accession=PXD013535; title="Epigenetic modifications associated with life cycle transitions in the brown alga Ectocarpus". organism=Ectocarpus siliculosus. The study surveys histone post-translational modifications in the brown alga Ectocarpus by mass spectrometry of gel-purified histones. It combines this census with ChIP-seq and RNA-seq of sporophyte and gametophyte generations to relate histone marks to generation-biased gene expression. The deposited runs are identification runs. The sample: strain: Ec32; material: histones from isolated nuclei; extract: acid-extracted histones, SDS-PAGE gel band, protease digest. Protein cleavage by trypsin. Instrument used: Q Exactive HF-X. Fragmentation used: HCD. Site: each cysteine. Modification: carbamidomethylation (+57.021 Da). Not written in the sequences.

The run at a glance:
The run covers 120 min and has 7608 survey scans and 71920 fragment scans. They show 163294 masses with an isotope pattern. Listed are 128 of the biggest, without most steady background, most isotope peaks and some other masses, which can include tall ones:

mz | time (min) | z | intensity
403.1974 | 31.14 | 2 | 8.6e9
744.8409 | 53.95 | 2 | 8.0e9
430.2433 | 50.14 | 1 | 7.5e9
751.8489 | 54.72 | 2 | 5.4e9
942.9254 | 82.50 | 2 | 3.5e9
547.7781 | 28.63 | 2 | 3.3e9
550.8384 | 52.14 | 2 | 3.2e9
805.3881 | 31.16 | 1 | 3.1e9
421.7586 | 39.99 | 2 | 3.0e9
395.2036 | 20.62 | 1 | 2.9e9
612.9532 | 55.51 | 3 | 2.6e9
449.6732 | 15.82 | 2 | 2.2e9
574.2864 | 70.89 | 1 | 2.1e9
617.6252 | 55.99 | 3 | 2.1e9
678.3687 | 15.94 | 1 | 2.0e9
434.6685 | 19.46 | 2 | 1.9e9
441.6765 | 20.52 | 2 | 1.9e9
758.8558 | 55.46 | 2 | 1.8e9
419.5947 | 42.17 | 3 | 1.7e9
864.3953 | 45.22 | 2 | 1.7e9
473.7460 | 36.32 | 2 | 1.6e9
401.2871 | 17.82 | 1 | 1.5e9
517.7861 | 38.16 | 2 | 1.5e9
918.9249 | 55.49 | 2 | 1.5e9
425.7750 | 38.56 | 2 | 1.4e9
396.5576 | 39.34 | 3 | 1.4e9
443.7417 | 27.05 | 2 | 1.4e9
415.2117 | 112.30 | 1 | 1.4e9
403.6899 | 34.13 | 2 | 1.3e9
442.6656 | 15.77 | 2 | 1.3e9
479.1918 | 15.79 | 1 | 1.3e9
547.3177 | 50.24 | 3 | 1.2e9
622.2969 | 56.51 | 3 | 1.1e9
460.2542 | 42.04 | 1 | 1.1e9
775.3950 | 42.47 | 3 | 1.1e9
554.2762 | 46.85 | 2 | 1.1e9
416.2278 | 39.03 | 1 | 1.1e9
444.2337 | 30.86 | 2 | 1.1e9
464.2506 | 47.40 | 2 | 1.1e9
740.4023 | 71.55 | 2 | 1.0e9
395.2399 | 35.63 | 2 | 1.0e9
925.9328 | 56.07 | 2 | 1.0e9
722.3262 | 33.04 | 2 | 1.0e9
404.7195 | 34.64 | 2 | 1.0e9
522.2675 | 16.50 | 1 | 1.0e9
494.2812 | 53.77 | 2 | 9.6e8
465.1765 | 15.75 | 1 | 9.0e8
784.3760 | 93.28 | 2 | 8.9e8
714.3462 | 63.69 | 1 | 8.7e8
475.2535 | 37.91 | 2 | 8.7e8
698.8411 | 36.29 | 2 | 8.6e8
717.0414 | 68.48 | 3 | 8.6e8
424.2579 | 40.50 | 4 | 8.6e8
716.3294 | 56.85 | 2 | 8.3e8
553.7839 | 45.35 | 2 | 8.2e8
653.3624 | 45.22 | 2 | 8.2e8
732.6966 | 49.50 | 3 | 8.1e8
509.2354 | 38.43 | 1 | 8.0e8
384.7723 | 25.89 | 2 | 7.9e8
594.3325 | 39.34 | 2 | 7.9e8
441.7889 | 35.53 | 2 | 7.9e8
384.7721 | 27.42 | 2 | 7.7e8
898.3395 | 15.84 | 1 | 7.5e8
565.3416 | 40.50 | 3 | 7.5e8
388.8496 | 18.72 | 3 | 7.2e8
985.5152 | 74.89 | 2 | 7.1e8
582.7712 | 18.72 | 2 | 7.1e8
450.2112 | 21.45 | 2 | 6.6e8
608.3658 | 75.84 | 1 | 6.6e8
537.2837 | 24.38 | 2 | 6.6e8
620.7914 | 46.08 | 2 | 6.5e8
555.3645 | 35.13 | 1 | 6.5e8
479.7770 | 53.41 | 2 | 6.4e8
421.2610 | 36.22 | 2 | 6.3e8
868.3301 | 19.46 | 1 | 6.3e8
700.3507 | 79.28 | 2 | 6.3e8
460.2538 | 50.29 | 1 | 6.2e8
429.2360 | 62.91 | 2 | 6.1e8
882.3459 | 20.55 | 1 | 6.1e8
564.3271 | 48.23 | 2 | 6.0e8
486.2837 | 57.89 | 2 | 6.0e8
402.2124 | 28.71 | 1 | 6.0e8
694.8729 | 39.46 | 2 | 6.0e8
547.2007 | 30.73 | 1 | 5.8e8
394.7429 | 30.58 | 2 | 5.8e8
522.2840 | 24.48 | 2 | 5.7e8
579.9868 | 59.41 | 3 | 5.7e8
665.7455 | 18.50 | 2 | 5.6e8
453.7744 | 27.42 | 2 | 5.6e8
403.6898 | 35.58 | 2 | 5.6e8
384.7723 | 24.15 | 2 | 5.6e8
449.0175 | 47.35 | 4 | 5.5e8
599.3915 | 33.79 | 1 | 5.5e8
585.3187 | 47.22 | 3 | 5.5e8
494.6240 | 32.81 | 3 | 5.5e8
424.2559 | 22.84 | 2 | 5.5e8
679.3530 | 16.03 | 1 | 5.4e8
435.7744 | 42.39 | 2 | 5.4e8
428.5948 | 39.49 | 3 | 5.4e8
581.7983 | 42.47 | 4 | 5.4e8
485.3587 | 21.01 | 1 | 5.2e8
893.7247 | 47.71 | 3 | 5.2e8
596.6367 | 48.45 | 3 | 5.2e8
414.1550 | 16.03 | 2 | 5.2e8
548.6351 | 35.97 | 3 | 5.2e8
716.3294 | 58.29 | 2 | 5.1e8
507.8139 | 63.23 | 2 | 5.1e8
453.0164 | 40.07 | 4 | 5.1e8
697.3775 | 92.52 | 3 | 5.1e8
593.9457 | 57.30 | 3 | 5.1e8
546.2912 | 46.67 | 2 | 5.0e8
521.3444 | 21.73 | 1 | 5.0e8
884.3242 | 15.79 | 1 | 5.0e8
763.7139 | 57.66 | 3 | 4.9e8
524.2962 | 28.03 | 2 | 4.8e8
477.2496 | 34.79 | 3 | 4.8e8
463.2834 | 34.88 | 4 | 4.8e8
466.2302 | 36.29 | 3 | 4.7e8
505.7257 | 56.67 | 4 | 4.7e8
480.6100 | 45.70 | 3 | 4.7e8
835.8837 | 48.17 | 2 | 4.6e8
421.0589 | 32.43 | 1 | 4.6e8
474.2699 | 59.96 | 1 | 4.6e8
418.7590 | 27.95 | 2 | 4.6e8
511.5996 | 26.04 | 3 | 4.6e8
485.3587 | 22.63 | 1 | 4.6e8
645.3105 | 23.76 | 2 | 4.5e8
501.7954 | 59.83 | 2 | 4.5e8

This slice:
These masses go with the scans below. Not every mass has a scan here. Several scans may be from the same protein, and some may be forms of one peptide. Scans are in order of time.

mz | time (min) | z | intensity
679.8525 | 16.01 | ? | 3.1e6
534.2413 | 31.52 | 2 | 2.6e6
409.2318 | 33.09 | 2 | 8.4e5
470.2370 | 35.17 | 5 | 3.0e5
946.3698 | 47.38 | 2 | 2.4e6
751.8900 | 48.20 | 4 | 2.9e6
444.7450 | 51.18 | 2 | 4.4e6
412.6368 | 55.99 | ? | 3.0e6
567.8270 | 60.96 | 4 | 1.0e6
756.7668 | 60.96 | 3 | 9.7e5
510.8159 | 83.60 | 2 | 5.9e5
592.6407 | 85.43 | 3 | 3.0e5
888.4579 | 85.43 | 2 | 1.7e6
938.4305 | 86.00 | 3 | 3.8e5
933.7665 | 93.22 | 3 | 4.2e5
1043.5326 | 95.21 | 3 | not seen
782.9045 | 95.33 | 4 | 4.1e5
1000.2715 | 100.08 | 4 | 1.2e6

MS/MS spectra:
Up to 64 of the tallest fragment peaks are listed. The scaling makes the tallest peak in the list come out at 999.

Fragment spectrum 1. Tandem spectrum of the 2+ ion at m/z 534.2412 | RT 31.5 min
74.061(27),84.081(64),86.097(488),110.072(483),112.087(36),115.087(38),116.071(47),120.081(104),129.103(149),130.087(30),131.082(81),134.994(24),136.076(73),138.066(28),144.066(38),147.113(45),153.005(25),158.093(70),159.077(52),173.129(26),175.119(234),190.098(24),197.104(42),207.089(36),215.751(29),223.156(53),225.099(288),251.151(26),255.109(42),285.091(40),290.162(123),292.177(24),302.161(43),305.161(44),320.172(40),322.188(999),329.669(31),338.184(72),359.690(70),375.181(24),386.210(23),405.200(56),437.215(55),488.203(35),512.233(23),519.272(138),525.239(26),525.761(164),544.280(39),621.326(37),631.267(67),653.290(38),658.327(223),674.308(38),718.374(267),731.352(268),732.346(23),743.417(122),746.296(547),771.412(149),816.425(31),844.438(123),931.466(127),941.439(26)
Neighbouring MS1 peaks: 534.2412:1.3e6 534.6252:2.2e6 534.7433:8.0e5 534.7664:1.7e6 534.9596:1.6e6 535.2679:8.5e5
Possible peptides: {"[Acetyl]-TDRTDDFR": 0.99}
Protein: Soluble NSF Attachment Protein (SNAP) Receptor (SNARE) (SNR19, D8LIS8)
Labelled peaks:
- immonium T, 74.061
- immonium R-NH3, 112.087
- a1, 116.071
- immonium F, 120.081
- b1, 144.066
- y1-NH3, 158.093
- y1, 175.119
- y2-NH3, 305.161
- y2, 322.188
- y6^2, 405.200
- y3, 437.215
- prec-H2O^2, 525.239
- b5, 631.267
- y5, 653.290
- b6, 746.296

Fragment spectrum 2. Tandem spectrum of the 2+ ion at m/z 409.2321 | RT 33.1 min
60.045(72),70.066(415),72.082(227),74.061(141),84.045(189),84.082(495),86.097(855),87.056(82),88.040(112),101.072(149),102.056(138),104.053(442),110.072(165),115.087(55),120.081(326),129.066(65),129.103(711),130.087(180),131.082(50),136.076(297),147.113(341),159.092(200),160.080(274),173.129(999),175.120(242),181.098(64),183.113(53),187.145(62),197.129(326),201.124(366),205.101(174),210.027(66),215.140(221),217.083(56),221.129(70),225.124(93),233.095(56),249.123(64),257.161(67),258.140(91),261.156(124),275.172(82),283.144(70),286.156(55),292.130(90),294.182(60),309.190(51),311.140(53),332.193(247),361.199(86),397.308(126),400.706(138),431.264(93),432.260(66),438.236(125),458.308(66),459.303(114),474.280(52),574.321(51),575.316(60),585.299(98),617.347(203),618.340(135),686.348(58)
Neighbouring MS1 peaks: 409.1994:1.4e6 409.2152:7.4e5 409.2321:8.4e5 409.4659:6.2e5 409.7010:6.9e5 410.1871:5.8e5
Possible peptides: {"TVWVAGGK": 0.99}
Protein: Uncharacterized protein (Esi_0004_0250, D8LMJ4)
Labelled peaks:
- immonium V, 72.082
- a1, 74.061
- immonium K-NH3, 84.082
- y1-H2O, 129.103
- y1-NH3, 130.087
- y1, 147.113
- immonium W, 159.092
- a2, 173.129
- b2-H2O, 183.113
- b2, 201.124
- y3, 261.156
- y4, 332.193
- y5, 431.264
- y6, 617.347

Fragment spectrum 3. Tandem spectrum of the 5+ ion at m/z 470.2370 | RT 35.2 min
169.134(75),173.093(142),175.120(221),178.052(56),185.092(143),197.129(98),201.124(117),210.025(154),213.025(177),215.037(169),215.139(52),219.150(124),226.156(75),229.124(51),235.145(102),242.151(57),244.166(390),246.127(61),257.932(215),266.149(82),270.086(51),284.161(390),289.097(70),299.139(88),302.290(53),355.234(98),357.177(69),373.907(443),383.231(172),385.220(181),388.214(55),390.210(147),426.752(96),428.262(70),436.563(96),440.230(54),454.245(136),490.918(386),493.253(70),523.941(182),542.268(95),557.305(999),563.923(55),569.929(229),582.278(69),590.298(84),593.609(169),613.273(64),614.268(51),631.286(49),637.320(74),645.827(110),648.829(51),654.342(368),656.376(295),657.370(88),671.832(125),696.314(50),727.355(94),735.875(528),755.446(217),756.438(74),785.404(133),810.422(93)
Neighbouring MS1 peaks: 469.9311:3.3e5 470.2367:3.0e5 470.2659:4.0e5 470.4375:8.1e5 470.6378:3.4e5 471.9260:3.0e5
Possible peptides: unassigned

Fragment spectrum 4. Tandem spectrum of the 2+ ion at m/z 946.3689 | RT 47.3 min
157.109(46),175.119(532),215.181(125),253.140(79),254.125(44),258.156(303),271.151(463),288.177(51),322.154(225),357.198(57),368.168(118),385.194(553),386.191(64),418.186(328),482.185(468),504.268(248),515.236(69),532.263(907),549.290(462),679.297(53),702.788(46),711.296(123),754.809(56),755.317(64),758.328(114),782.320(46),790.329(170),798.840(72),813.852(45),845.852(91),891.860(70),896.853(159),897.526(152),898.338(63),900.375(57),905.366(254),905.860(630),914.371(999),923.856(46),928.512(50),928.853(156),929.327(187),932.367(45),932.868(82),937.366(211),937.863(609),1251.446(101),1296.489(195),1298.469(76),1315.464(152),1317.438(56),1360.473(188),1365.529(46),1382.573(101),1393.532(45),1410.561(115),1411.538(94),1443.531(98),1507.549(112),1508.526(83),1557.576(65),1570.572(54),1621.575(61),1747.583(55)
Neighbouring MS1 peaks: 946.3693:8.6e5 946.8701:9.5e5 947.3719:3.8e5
Possible peptides: no confident match

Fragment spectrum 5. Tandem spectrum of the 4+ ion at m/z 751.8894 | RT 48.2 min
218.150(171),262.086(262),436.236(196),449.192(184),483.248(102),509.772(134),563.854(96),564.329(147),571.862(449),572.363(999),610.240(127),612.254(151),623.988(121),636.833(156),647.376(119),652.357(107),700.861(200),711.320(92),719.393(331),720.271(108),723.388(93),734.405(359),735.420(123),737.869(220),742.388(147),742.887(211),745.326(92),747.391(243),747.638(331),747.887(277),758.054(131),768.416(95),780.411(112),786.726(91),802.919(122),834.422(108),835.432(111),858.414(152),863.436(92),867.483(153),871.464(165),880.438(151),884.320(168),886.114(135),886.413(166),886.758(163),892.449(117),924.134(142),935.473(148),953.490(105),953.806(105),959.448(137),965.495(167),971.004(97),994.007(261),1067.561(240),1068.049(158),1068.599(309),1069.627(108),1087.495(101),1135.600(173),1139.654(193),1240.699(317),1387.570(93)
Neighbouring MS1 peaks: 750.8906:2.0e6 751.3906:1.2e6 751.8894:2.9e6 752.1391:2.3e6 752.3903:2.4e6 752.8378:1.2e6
Possible peptides: {"RPAAAGGAAGAGGVAHQVSTLGEFHSAASSIAK": 0.90}
Protein: Soluble NSF Attachment Protein (SNAP) Receptor (SNARE) (SNR19, D8LIS8)
Labelled peaks:
- y2, 218.150
- y9^2, 436.236
- b13^2, 483.248
- y10^2, 509.772
- y18^3, 623.988
- b16^2, 636.833
- y7, 647.376
- b8, 652.357
- b17^2, 700.861
- b9, 723.388
- y8, 734.405
- y23^3, 742.388
- prec-H2O^4, 747.391
- prec-NH3^4, 747.638
- prec-NH3^4 isotope, 747.887
- b10, 780.411
- b26^3, 786.726
- y16^2, 802.919
- b11-NH3, 834.422
- b20-H2O^2, 835.432
- y9, 871.464
- b21-NH3^2, 892.449
- y18^2, 935.473
- b32^3, 953.490
- b13, 965.495
- y19^2, 971.004
- b23^2, 994.007
- b24^2, 1067.561
- b15, 1135.600

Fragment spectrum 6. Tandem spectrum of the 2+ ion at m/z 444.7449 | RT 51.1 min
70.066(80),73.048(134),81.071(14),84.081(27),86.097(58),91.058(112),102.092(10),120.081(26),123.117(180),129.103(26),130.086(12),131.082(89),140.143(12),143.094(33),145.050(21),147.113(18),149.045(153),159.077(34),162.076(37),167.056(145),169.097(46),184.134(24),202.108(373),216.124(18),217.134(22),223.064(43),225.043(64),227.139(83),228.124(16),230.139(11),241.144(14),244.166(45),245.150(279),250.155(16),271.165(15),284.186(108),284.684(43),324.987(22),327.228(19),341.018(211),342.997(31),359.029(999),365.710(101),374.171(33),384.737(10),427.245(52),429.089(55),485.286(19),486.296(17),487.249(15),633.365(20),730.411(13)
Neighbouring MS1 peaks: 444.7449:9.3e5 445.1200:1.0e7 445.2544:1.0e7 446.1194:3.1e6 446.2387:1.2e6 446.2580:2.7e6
Possible peptides: {"SAPFELPK": 0.75, "something else": 0.25}
Protein: Thioredoxin-like protein (Esi_0298_0021, D7FVS1), if the peptide is right
Labelled peaks:
- immonium P, 70.066
- immonium K-NH3, 84.081
- immonium L/I, 86.097
- immonium F, 120.081
- y1-H2O, 129.103
- y1-NH3, 130.086
- a2, 131.082
- y1, 147.113
- b2, 159.077
- y2-NH3, 227.139
- y2, 244.166
- y6^2, 365.710
- y4, 486.296
- y5, 633.365
- y6, 730.411

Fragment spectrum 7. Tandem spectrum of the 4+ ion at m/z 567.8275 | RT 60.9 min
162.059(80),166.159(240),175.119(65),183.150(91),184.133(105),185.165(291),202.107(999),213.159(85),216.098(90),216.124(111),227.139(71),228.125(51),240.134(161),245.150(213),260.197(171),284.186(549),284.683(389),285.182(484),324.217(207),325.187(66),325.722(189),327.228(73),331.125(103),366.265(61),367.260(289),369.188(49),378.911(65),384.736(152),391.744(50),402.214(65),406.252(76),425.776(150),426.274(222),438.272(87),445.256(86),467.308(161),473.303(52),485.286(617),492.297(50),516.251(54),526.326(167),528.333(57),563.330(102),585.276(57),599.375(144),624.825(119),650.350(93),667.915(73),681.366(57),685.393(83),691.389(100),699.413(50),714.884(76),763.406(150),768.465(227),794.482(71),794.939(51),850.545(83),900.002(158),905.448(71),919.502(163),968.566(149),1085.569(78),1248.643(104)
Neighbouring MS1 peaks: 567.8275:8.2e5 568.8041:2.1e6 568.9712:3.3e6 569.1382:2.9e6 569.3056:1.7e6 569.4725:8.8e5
Possible peptides: {"LVEKPINLIYNEDKPIEIK": 0.99}
Protein: Uncharacterized protein ycf41 (ycf41, D1J6Z6)
Labelled peaks:
- a2, 185.165
- b2, 213.159
- b4-NH3^2, 227.139
- y2, 260.197
- prec-H2O^4, 563.330
- y5, 599.375
- y10^2, 624.825
- y11^2, 681.366
- b7, 794.482
- y13^2, 794.939
- y15^2, 900.002
- y9, 1085.569
- y10, 1248.643

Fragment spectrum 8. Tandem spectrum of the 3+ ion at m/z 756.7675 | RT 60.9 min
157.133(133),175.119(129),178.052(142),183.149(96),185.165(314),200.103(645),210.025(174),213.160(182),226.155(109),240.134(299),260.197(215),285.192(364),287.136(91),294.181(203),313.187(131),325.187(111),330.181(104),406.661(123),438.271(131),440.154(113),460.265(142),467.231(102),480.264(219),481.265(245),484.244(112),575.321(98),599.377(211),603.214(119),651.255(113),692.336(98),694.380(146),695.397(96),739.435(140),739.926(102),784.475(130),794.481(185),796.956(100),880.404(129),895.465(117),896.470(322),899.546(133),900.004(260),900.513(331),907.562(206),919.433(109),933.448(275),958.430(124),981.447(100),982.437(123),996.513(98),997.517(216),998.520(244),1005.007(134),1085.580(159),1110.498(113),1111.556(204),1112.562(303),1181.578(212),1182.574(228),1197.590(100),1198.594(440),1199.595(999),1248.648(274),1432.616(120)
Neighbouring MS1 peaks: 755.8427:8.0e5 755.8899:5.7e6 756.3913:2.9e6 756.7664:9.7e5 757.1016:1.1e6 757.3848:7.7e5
Same neutral mass as scan 7, at another charge and at about the same time. Recurring here: that scan's b2, b7, y2, y5, y9, y10 and y15^2.
Possible peptides: {"LVEKPINLIYNEDKPIEIK": 0.90}
Protein: Uncharacterized protein ycf41 (ycf41, D1J6Z6)
Labelled peaks:
- a2, 185.165
- b2, 213.160
- y2, 260.197
- y5, 599.377
- b7, 794.481
- y15^2, 900.004
- y15^2 isotope, 900.513
- b8, 907.562
- y9, 1085.580
- y10, 1248.648
Likely co-fragmented peptide: AGAISNTGSGTIWFK, 2+, precursor 755.39. Ions: b3 200.103, y2 294.181, b4 313.187, y3 480.264, y8 895.465, y9 996.513, y11 1197.590

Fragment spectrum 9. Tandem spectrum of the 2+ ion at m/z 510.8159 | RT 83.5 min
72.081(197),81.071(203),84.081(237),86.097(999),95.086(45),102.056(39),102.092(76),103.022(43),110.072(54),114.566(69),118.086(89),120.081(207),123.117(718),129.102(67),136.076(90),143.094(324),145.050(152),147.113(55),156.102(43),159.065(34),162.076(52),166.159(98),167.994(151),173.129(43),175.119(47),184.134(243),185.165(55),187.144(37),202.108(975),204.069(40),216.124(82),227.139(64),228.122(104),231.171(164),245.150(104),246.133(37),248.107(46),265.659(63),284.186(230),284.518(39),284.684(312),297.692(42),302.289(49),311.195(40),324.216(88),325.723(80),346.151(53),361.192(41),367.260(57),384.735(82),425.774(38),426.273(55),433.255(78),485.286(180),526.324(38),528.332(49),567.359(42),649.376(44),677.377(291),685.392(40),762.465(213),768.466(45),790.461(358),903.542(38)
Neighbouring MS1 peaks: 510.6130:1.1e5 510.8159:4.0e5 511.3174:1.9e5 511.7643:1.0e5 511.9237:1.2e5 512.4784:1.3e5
Possible peptides: {"RIYPFLLV": 0.95}
Protein: Uncharacterized protein ycf41 (ycf41, D1J6Z6)
Labelled peaks:
- immonium V, 72.081
- immonium L/I, 86.097
- y1, 118.086
- immonium F, 120.081
- immonium Y, 136.076
- y2, 231.171
- b4^2, 265.659
- b3, 433.255
- b5, 677.377
- a6, 762.465
- b6, 790.461
- b7, 903.542

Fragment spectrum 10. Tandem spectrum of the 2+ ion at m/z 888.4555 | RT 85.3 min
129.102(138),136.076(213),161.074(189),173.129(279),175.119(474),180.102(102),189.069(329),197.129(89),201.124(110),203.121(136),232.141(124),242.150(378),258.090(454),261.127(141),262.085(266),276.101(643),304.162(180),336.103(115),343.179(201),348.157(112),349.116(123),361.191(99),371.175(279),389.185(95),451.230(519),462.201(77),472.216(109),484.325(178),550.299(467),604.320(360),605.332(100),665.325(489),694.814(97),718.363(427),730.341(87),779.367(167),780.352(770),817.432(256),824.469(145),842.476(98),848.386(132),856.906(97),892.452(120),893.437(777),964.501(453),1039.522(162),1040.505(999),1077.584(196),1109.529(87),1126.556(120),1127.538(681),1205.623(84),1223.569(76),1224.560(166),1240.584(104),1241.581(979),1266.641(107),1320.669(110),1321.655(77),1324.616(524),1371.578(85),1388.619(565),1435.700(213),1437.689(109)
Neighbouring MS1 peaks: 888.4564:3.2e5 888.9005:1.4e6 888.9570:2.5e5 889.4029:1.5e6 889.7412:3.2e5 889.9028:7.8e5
Possible peptides: {"GAIVDDQLFVNPFQGR": 0.99}
Protein: Uncharacterized protein (Esi_0004_0250, D8LMJ4)
Labelled peaks:
- y1, 175.119
- y2, 232.141
- b3, 242.150
- y5, 604.320
- y6, 718.363
- y7, 817.432
- y8, 964.501
- y9, 1077.584
- y11, 1320.669
- y12, 1435.700

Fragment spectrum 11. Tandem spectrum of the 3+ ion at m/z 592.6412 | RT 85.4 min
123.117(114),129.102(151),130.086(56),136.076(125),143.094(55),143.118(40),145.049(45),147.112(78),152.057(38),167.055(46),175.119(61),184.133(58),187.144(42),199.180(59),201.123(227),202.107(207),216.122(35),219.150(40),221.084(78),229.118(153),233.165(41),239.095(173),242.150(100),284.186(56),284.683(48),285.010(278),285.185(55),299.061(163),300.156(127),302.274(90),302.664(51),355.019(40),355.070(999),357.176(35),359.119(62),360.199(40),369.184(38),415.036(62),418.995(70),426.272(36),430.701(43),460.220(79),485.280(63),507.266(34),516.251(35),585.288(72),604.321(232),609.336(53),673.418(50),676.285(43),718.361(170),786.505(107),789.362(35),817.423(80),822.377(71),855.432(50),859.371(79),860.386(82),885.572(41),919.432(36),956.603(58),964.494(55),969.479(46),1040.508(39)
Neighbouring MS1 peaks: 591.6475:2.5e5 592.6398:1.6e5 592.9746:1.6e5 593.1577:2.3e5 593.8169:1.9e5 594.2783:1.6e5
Same neutral mass as scan 10, in a different charge state and at about the same time. Shared peaks include scan 10's b3, y1, y5, y6, y7 and y8.
Possible peptides: {"GAIVDDQLFVNPFQGR": 0.90}
Protein: Uncharacterized protein (Esi_0004_0250, D8LMJ4)
Labelled peaks:
- y1, 175.119
- b3, 242.150
- y5^2, 302.664
- y3, 360.199
- y4, 507.266
- y5, 604.321
- y6, 718.361
- y7, 817.423
- y8, 964.494

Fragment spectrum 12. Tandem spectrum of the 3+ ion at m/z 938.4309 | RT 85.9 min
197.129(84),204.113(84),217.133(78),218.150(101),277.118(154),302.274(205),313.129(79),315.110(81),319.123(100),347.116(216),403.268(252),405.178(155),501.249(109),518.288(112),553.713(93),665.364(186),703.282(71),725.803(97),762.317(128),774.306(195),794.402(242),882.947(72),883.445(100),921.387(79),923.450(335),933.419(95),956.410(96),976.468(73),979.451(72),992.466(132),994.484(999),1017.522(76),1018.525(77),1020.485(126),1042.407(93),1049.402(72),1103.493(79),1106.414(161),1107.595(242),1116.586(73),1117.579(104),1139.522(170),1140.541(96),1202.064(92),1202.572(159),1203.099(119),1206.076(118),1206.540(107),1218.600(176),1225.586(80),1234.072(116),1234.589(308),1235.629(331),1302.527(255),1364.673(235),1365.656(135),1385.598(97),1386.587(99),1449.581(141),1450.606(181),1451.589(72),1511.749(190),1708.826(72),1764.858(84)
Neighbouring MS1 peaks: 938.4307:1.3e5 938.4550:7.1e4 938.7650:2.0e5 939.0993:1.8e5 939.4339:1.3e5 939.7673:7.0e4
Possible peptides: {"WCGPCIM[Oxidation]QGPVFEQIAEEFDGKAK": 0.99}
Protein: Thioredoxin-like protein (Esi_0298_0021, D7FVS1)
Labelled peaks:
- internal PV, 197.129
- y2, 218.150
- internal FE, 277.118
- internal CGP, 315.110
- a2, 319.123
- b2, 347.116
- y4, 403.268
- internal FEQ, 405.178
- y5, 518.288
- y6, 665.364
- b6, 774.306
- y7, 794.402
- y16^2, 882.947
- y16^2 isotope, 883.445
- y8, 923.450
- y9-H2O, 976.468
- y9, 994.484
- y18^2, 1020.485
- b8, 1049.402
- b9, 1106.414
- y11-NH3, 1218.600
- y22-NH3^2, 1225.586
- y22^2, 1234.072
- y11, 1235.629
- b11, 1302.527
- y12, 1364.673
- y13, 1511.749
- y16, 1764.858

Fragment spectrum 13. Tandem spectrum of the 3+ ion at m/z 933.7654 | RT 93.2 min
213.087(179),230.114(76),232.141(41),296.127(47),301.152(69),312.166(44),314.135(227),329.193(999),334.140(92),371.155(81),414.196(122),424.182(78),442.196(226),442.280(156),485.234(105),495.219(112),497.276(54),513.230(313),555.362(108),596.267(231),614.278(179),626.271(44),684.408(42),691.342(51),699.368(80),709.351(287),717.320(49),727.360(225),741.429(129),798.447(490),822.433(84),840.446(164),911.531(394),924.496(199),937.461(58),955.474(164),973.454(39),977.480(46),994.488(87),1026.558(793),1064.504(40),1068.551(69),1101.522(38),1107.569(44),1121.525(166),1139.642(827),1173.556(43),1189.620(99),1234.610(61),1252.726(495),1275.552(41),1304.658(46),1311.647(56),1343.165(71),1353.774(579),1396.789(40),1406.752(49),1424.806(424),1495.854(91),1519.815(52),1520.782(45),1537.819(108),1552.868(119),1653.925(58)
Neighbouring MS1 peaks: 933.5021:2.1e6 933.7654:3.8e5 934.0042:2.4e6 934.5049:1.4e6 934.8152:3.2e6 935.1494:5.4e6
Possible peptides: {"WCGPCIMQGPVFEQIAEEFDGKAK isolated at M+2": 0.60, "something else": 0.40}
Protein: Thioredoxin-like protein (Esi_0298_0021, D7FVS1), if the peptide is right
Labelled peaks:
- y9, 994.488
- y10, 1107.569

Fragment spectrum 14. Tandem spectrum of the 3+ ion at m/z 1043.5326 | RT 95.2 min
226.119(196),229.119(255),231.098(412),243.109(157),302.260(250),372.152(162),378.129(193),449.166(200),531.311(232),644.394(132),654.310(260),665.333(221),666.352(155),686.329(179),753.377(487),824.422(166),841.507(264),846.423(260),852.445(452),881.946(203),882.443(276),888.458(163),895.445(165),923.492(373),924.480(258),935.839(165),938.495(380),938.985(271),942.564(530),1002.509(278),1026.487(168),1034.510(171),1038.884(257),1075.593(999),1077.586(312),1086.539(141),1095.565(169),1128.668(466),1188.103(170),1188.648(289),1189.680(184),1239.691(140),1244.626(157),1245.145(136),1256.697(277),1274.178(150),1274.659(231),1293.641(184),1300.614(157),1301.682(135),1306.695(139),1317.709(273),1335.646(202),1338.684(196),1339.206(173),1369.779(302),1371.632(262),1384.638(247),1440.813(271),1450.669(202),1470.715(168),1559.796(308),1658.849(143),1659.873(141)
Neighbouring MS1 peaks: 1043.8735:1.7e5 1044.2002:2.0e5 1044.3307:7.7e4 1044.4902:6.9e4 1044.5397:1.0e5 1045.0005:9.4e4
Possible peptides: {"VPQEEAVVAFDDAVVNQELPTLVYFHAK": 0.90}
Protein: Thioredoxin-like protein (Esi_0298_0021, D7FVS1)
Labelled peaks:
- internal NQE, 372.152
- internal FDD, 378.129
- internal AFDD, 449.166
- b6, 654.310
- y5, 665.333
- b7, 753.377
- b8, 852.445
- b9, 923.492
- y9, 1075.593
- b12, 1300.614
- y11, 1317.709
- b13, 1371.632
- b14, 1470.715
- y13, 1559.796

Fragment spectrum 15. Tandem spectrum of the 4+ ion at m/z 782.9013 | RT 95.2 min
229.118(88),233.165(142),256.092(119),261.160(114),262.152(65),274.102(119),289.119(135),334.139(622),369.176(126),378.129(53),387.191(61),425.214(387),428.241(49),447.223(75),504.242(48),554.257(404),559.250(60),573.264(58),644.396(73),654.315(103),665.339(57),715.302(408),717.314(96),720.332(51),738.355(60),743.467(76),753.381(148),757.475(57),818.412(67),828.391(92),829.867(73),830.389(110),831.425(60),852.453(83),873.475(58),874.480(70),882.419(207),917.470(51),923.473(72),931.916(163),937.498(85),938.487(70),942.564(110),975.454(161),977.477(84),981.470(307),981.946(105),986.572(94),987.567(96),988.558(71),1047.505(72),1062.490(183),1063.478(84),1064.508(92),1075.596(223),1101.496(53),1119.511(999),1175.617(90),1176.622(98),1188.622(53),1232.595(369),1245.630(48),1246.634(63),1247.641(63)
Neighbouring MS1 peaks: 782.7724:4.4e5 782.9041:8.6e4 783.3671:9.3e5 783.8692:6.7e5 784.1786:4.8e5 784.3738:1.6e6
Same neutral mass as scan 14, at another charge and at about the same time. The peaks in common include scan 14's b6, b7, b8, b9, y5 and y9.
Possible peptides: {"VPQEEAVVAFDDAVVNQELPTLVYFHAK": 0.60, "something else": 0.40}
Protein: Thioredoxin-like protein (Esi_0298_0021, D7FVS1), if the peptide is right
Labelled peaks:
- b6, 654.315
- y5, 665.339
- b7, 753.381
- b8, 852.453
- b9, 923.473
- y9, 1075.596
- y21^2, 1188.622

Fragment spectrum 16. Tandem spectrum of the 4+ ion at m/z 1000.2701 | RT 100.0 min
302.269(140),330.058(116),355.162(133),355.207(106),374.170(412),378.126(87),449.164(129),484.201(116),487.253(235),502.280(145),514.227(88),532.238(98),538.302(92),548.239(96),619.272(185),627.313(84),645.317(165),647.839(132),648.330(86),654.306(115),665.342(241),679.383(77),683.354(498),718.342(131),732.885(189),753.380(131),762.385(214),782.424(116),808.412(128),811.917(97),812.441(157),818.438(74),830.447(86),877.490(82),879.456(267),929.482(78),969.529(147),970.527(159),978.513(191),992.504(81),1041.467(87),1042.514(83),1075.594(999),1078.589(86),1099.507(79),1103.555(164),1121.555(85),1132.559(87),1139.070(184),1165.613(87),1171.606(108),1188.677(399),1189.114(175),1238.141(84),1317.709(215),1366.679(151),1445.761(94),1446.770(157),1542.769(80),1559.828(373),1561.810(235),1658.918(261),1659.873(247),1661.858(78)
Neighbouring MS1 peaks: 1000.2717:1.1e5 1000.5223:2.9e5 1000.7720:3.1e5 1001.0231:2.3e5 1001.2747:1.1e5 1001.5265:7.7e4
Compared with scan 14, this peptide measures about 869.48 Da heavier. Recurring here: scan 14's y5, y9, y11 and y13.
Possible peptides: {"SAPFELPKVPQEEAVVAFDDAVVNQELPTLVYFHAK": 0.99}
Protein: Thioredoxin-like protein (Esi_0298_0021, D7FVS1)
Labelled peaks:
- internal PQE, 355.162
- y3, 355.207
- internal PFE, 374.170
- internal FDD, 378.126
- internal AFDD, 449.164
- internal PQEE, 484.201
- internal PFEL, 487.253
- y4, 502.280
- b5-H2O, 514.227
- b5, 532.238
- y9^2, 538.302
- b6-H2O, 627.313
- b6, 645.317
- internal PQEEAV, 654.306
- y5, 665.342
- b14-H2O^2, 753.380
- b14^2, 762.385
- b15^2, 811.917
- y7, 877.490
- b9, 969.529
- b18^2, 970.527
- y35^4, 978.513
- y9, 1075.594
- y19^2, 1103.555
- y20^2, 1139.070
- y10, 1188.677
- y22^2, 1238.141
- y11, 1317.709
- y12, 1445.761
- y12 isotope, 1446.770
- y13-NH3, 1542.769
- y13, 1559.828
- y14, 1658.918

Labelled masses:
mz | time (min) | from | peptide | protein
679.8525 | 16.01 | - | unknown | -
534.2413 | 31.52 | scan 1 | [Acetyl]-TDRTDDFR | SNR19
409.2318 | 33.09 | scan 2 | TVWVAGGK | Uncharacterized protein (D8LMJ4)
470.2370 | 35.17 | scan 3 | unknown | -
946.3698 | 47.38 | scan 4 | unknown | -
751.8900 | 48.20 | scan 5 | RPAAAGGAAGAGGVAHQVSTLGEFHSAASSIAK | SNR19
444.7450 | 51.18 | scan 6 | SAPFELPK (uncertain) | Thioredoxin-like protein (D7FVS1), if the peptide is right
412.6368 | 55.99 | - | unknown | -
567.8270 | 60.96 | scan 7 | LVEKPINLIYNEDKPIEIK | ycf41
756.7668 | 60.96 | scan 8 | LVEKPINLIYNEDKPIEIK | ycf41
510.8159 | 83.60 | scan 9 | RIYPFLLV | ycf41
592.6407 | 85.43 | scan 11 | GAIVDDQLFVNPFQGR | Uncharacterized protein (D8LMJ4)
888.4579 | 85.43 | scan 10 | GAIVDDQLFVNPFQGR | Uncharacterized protein (D8LMJ4)
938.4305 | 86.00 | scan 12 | WCGPCIM[Oxidation]QGPVFEQIAEEFDGKAK | Thioredoxin-like protein (D7FVS1)
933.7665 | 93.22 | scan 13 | WCGPCIMQGPVFEQIAEEFDGKAK isolated at M+2 (uncertain) | Thioredoxin-like protein (D7FVS1), if the peptide is right
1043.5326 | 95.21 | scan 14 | VPQEEAVVAFDDAVVNQELPTLVYFHAK | Thioredoxin-like protein (D7FVS1)
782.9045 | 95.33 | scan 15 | VPQEEAVVAFDDAVVNQELPTLVYFHAK (uncertain) | Thioredoxin-like protein (D7FVS1), if the peptide is right
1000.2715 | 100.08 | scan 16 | SAPFELPKVPQEEAVVAFDDAVVNQELPTLVYFHAK | Thioredoxin-like protein (D7FVS1)

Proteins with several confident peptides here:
- Scans 1 and 5: 2 peptides of Soluble NSF Attachment Protein (SNAP) Receptor (SNARE) (SNR19, D8LIS8). These scans cover residues 2-9 and 31-63 of its 375 residues.
- Scans 2, 10 and 11: 2 peptides of Uncharacterized protein (Esi_0004_0250, D8LMJ4). These scans cover residues 84-91 and 97-112 of its 112 residues.
- Scans 7, 8 and 9: 2 peptides of Uncharacterized protein ycf41 (ycf41, D1J6Z6). These scans cover residues 10-28 and 89-96 of its 96 residues.
- Scans 12, 14 and 16: 3 peptides of Thioredoxin-like protein (Esi_0298_0021, D7FVS1). These scans cover residues 44-103 of its 159 residues. Scans 6, 13 and 15 may belong here too.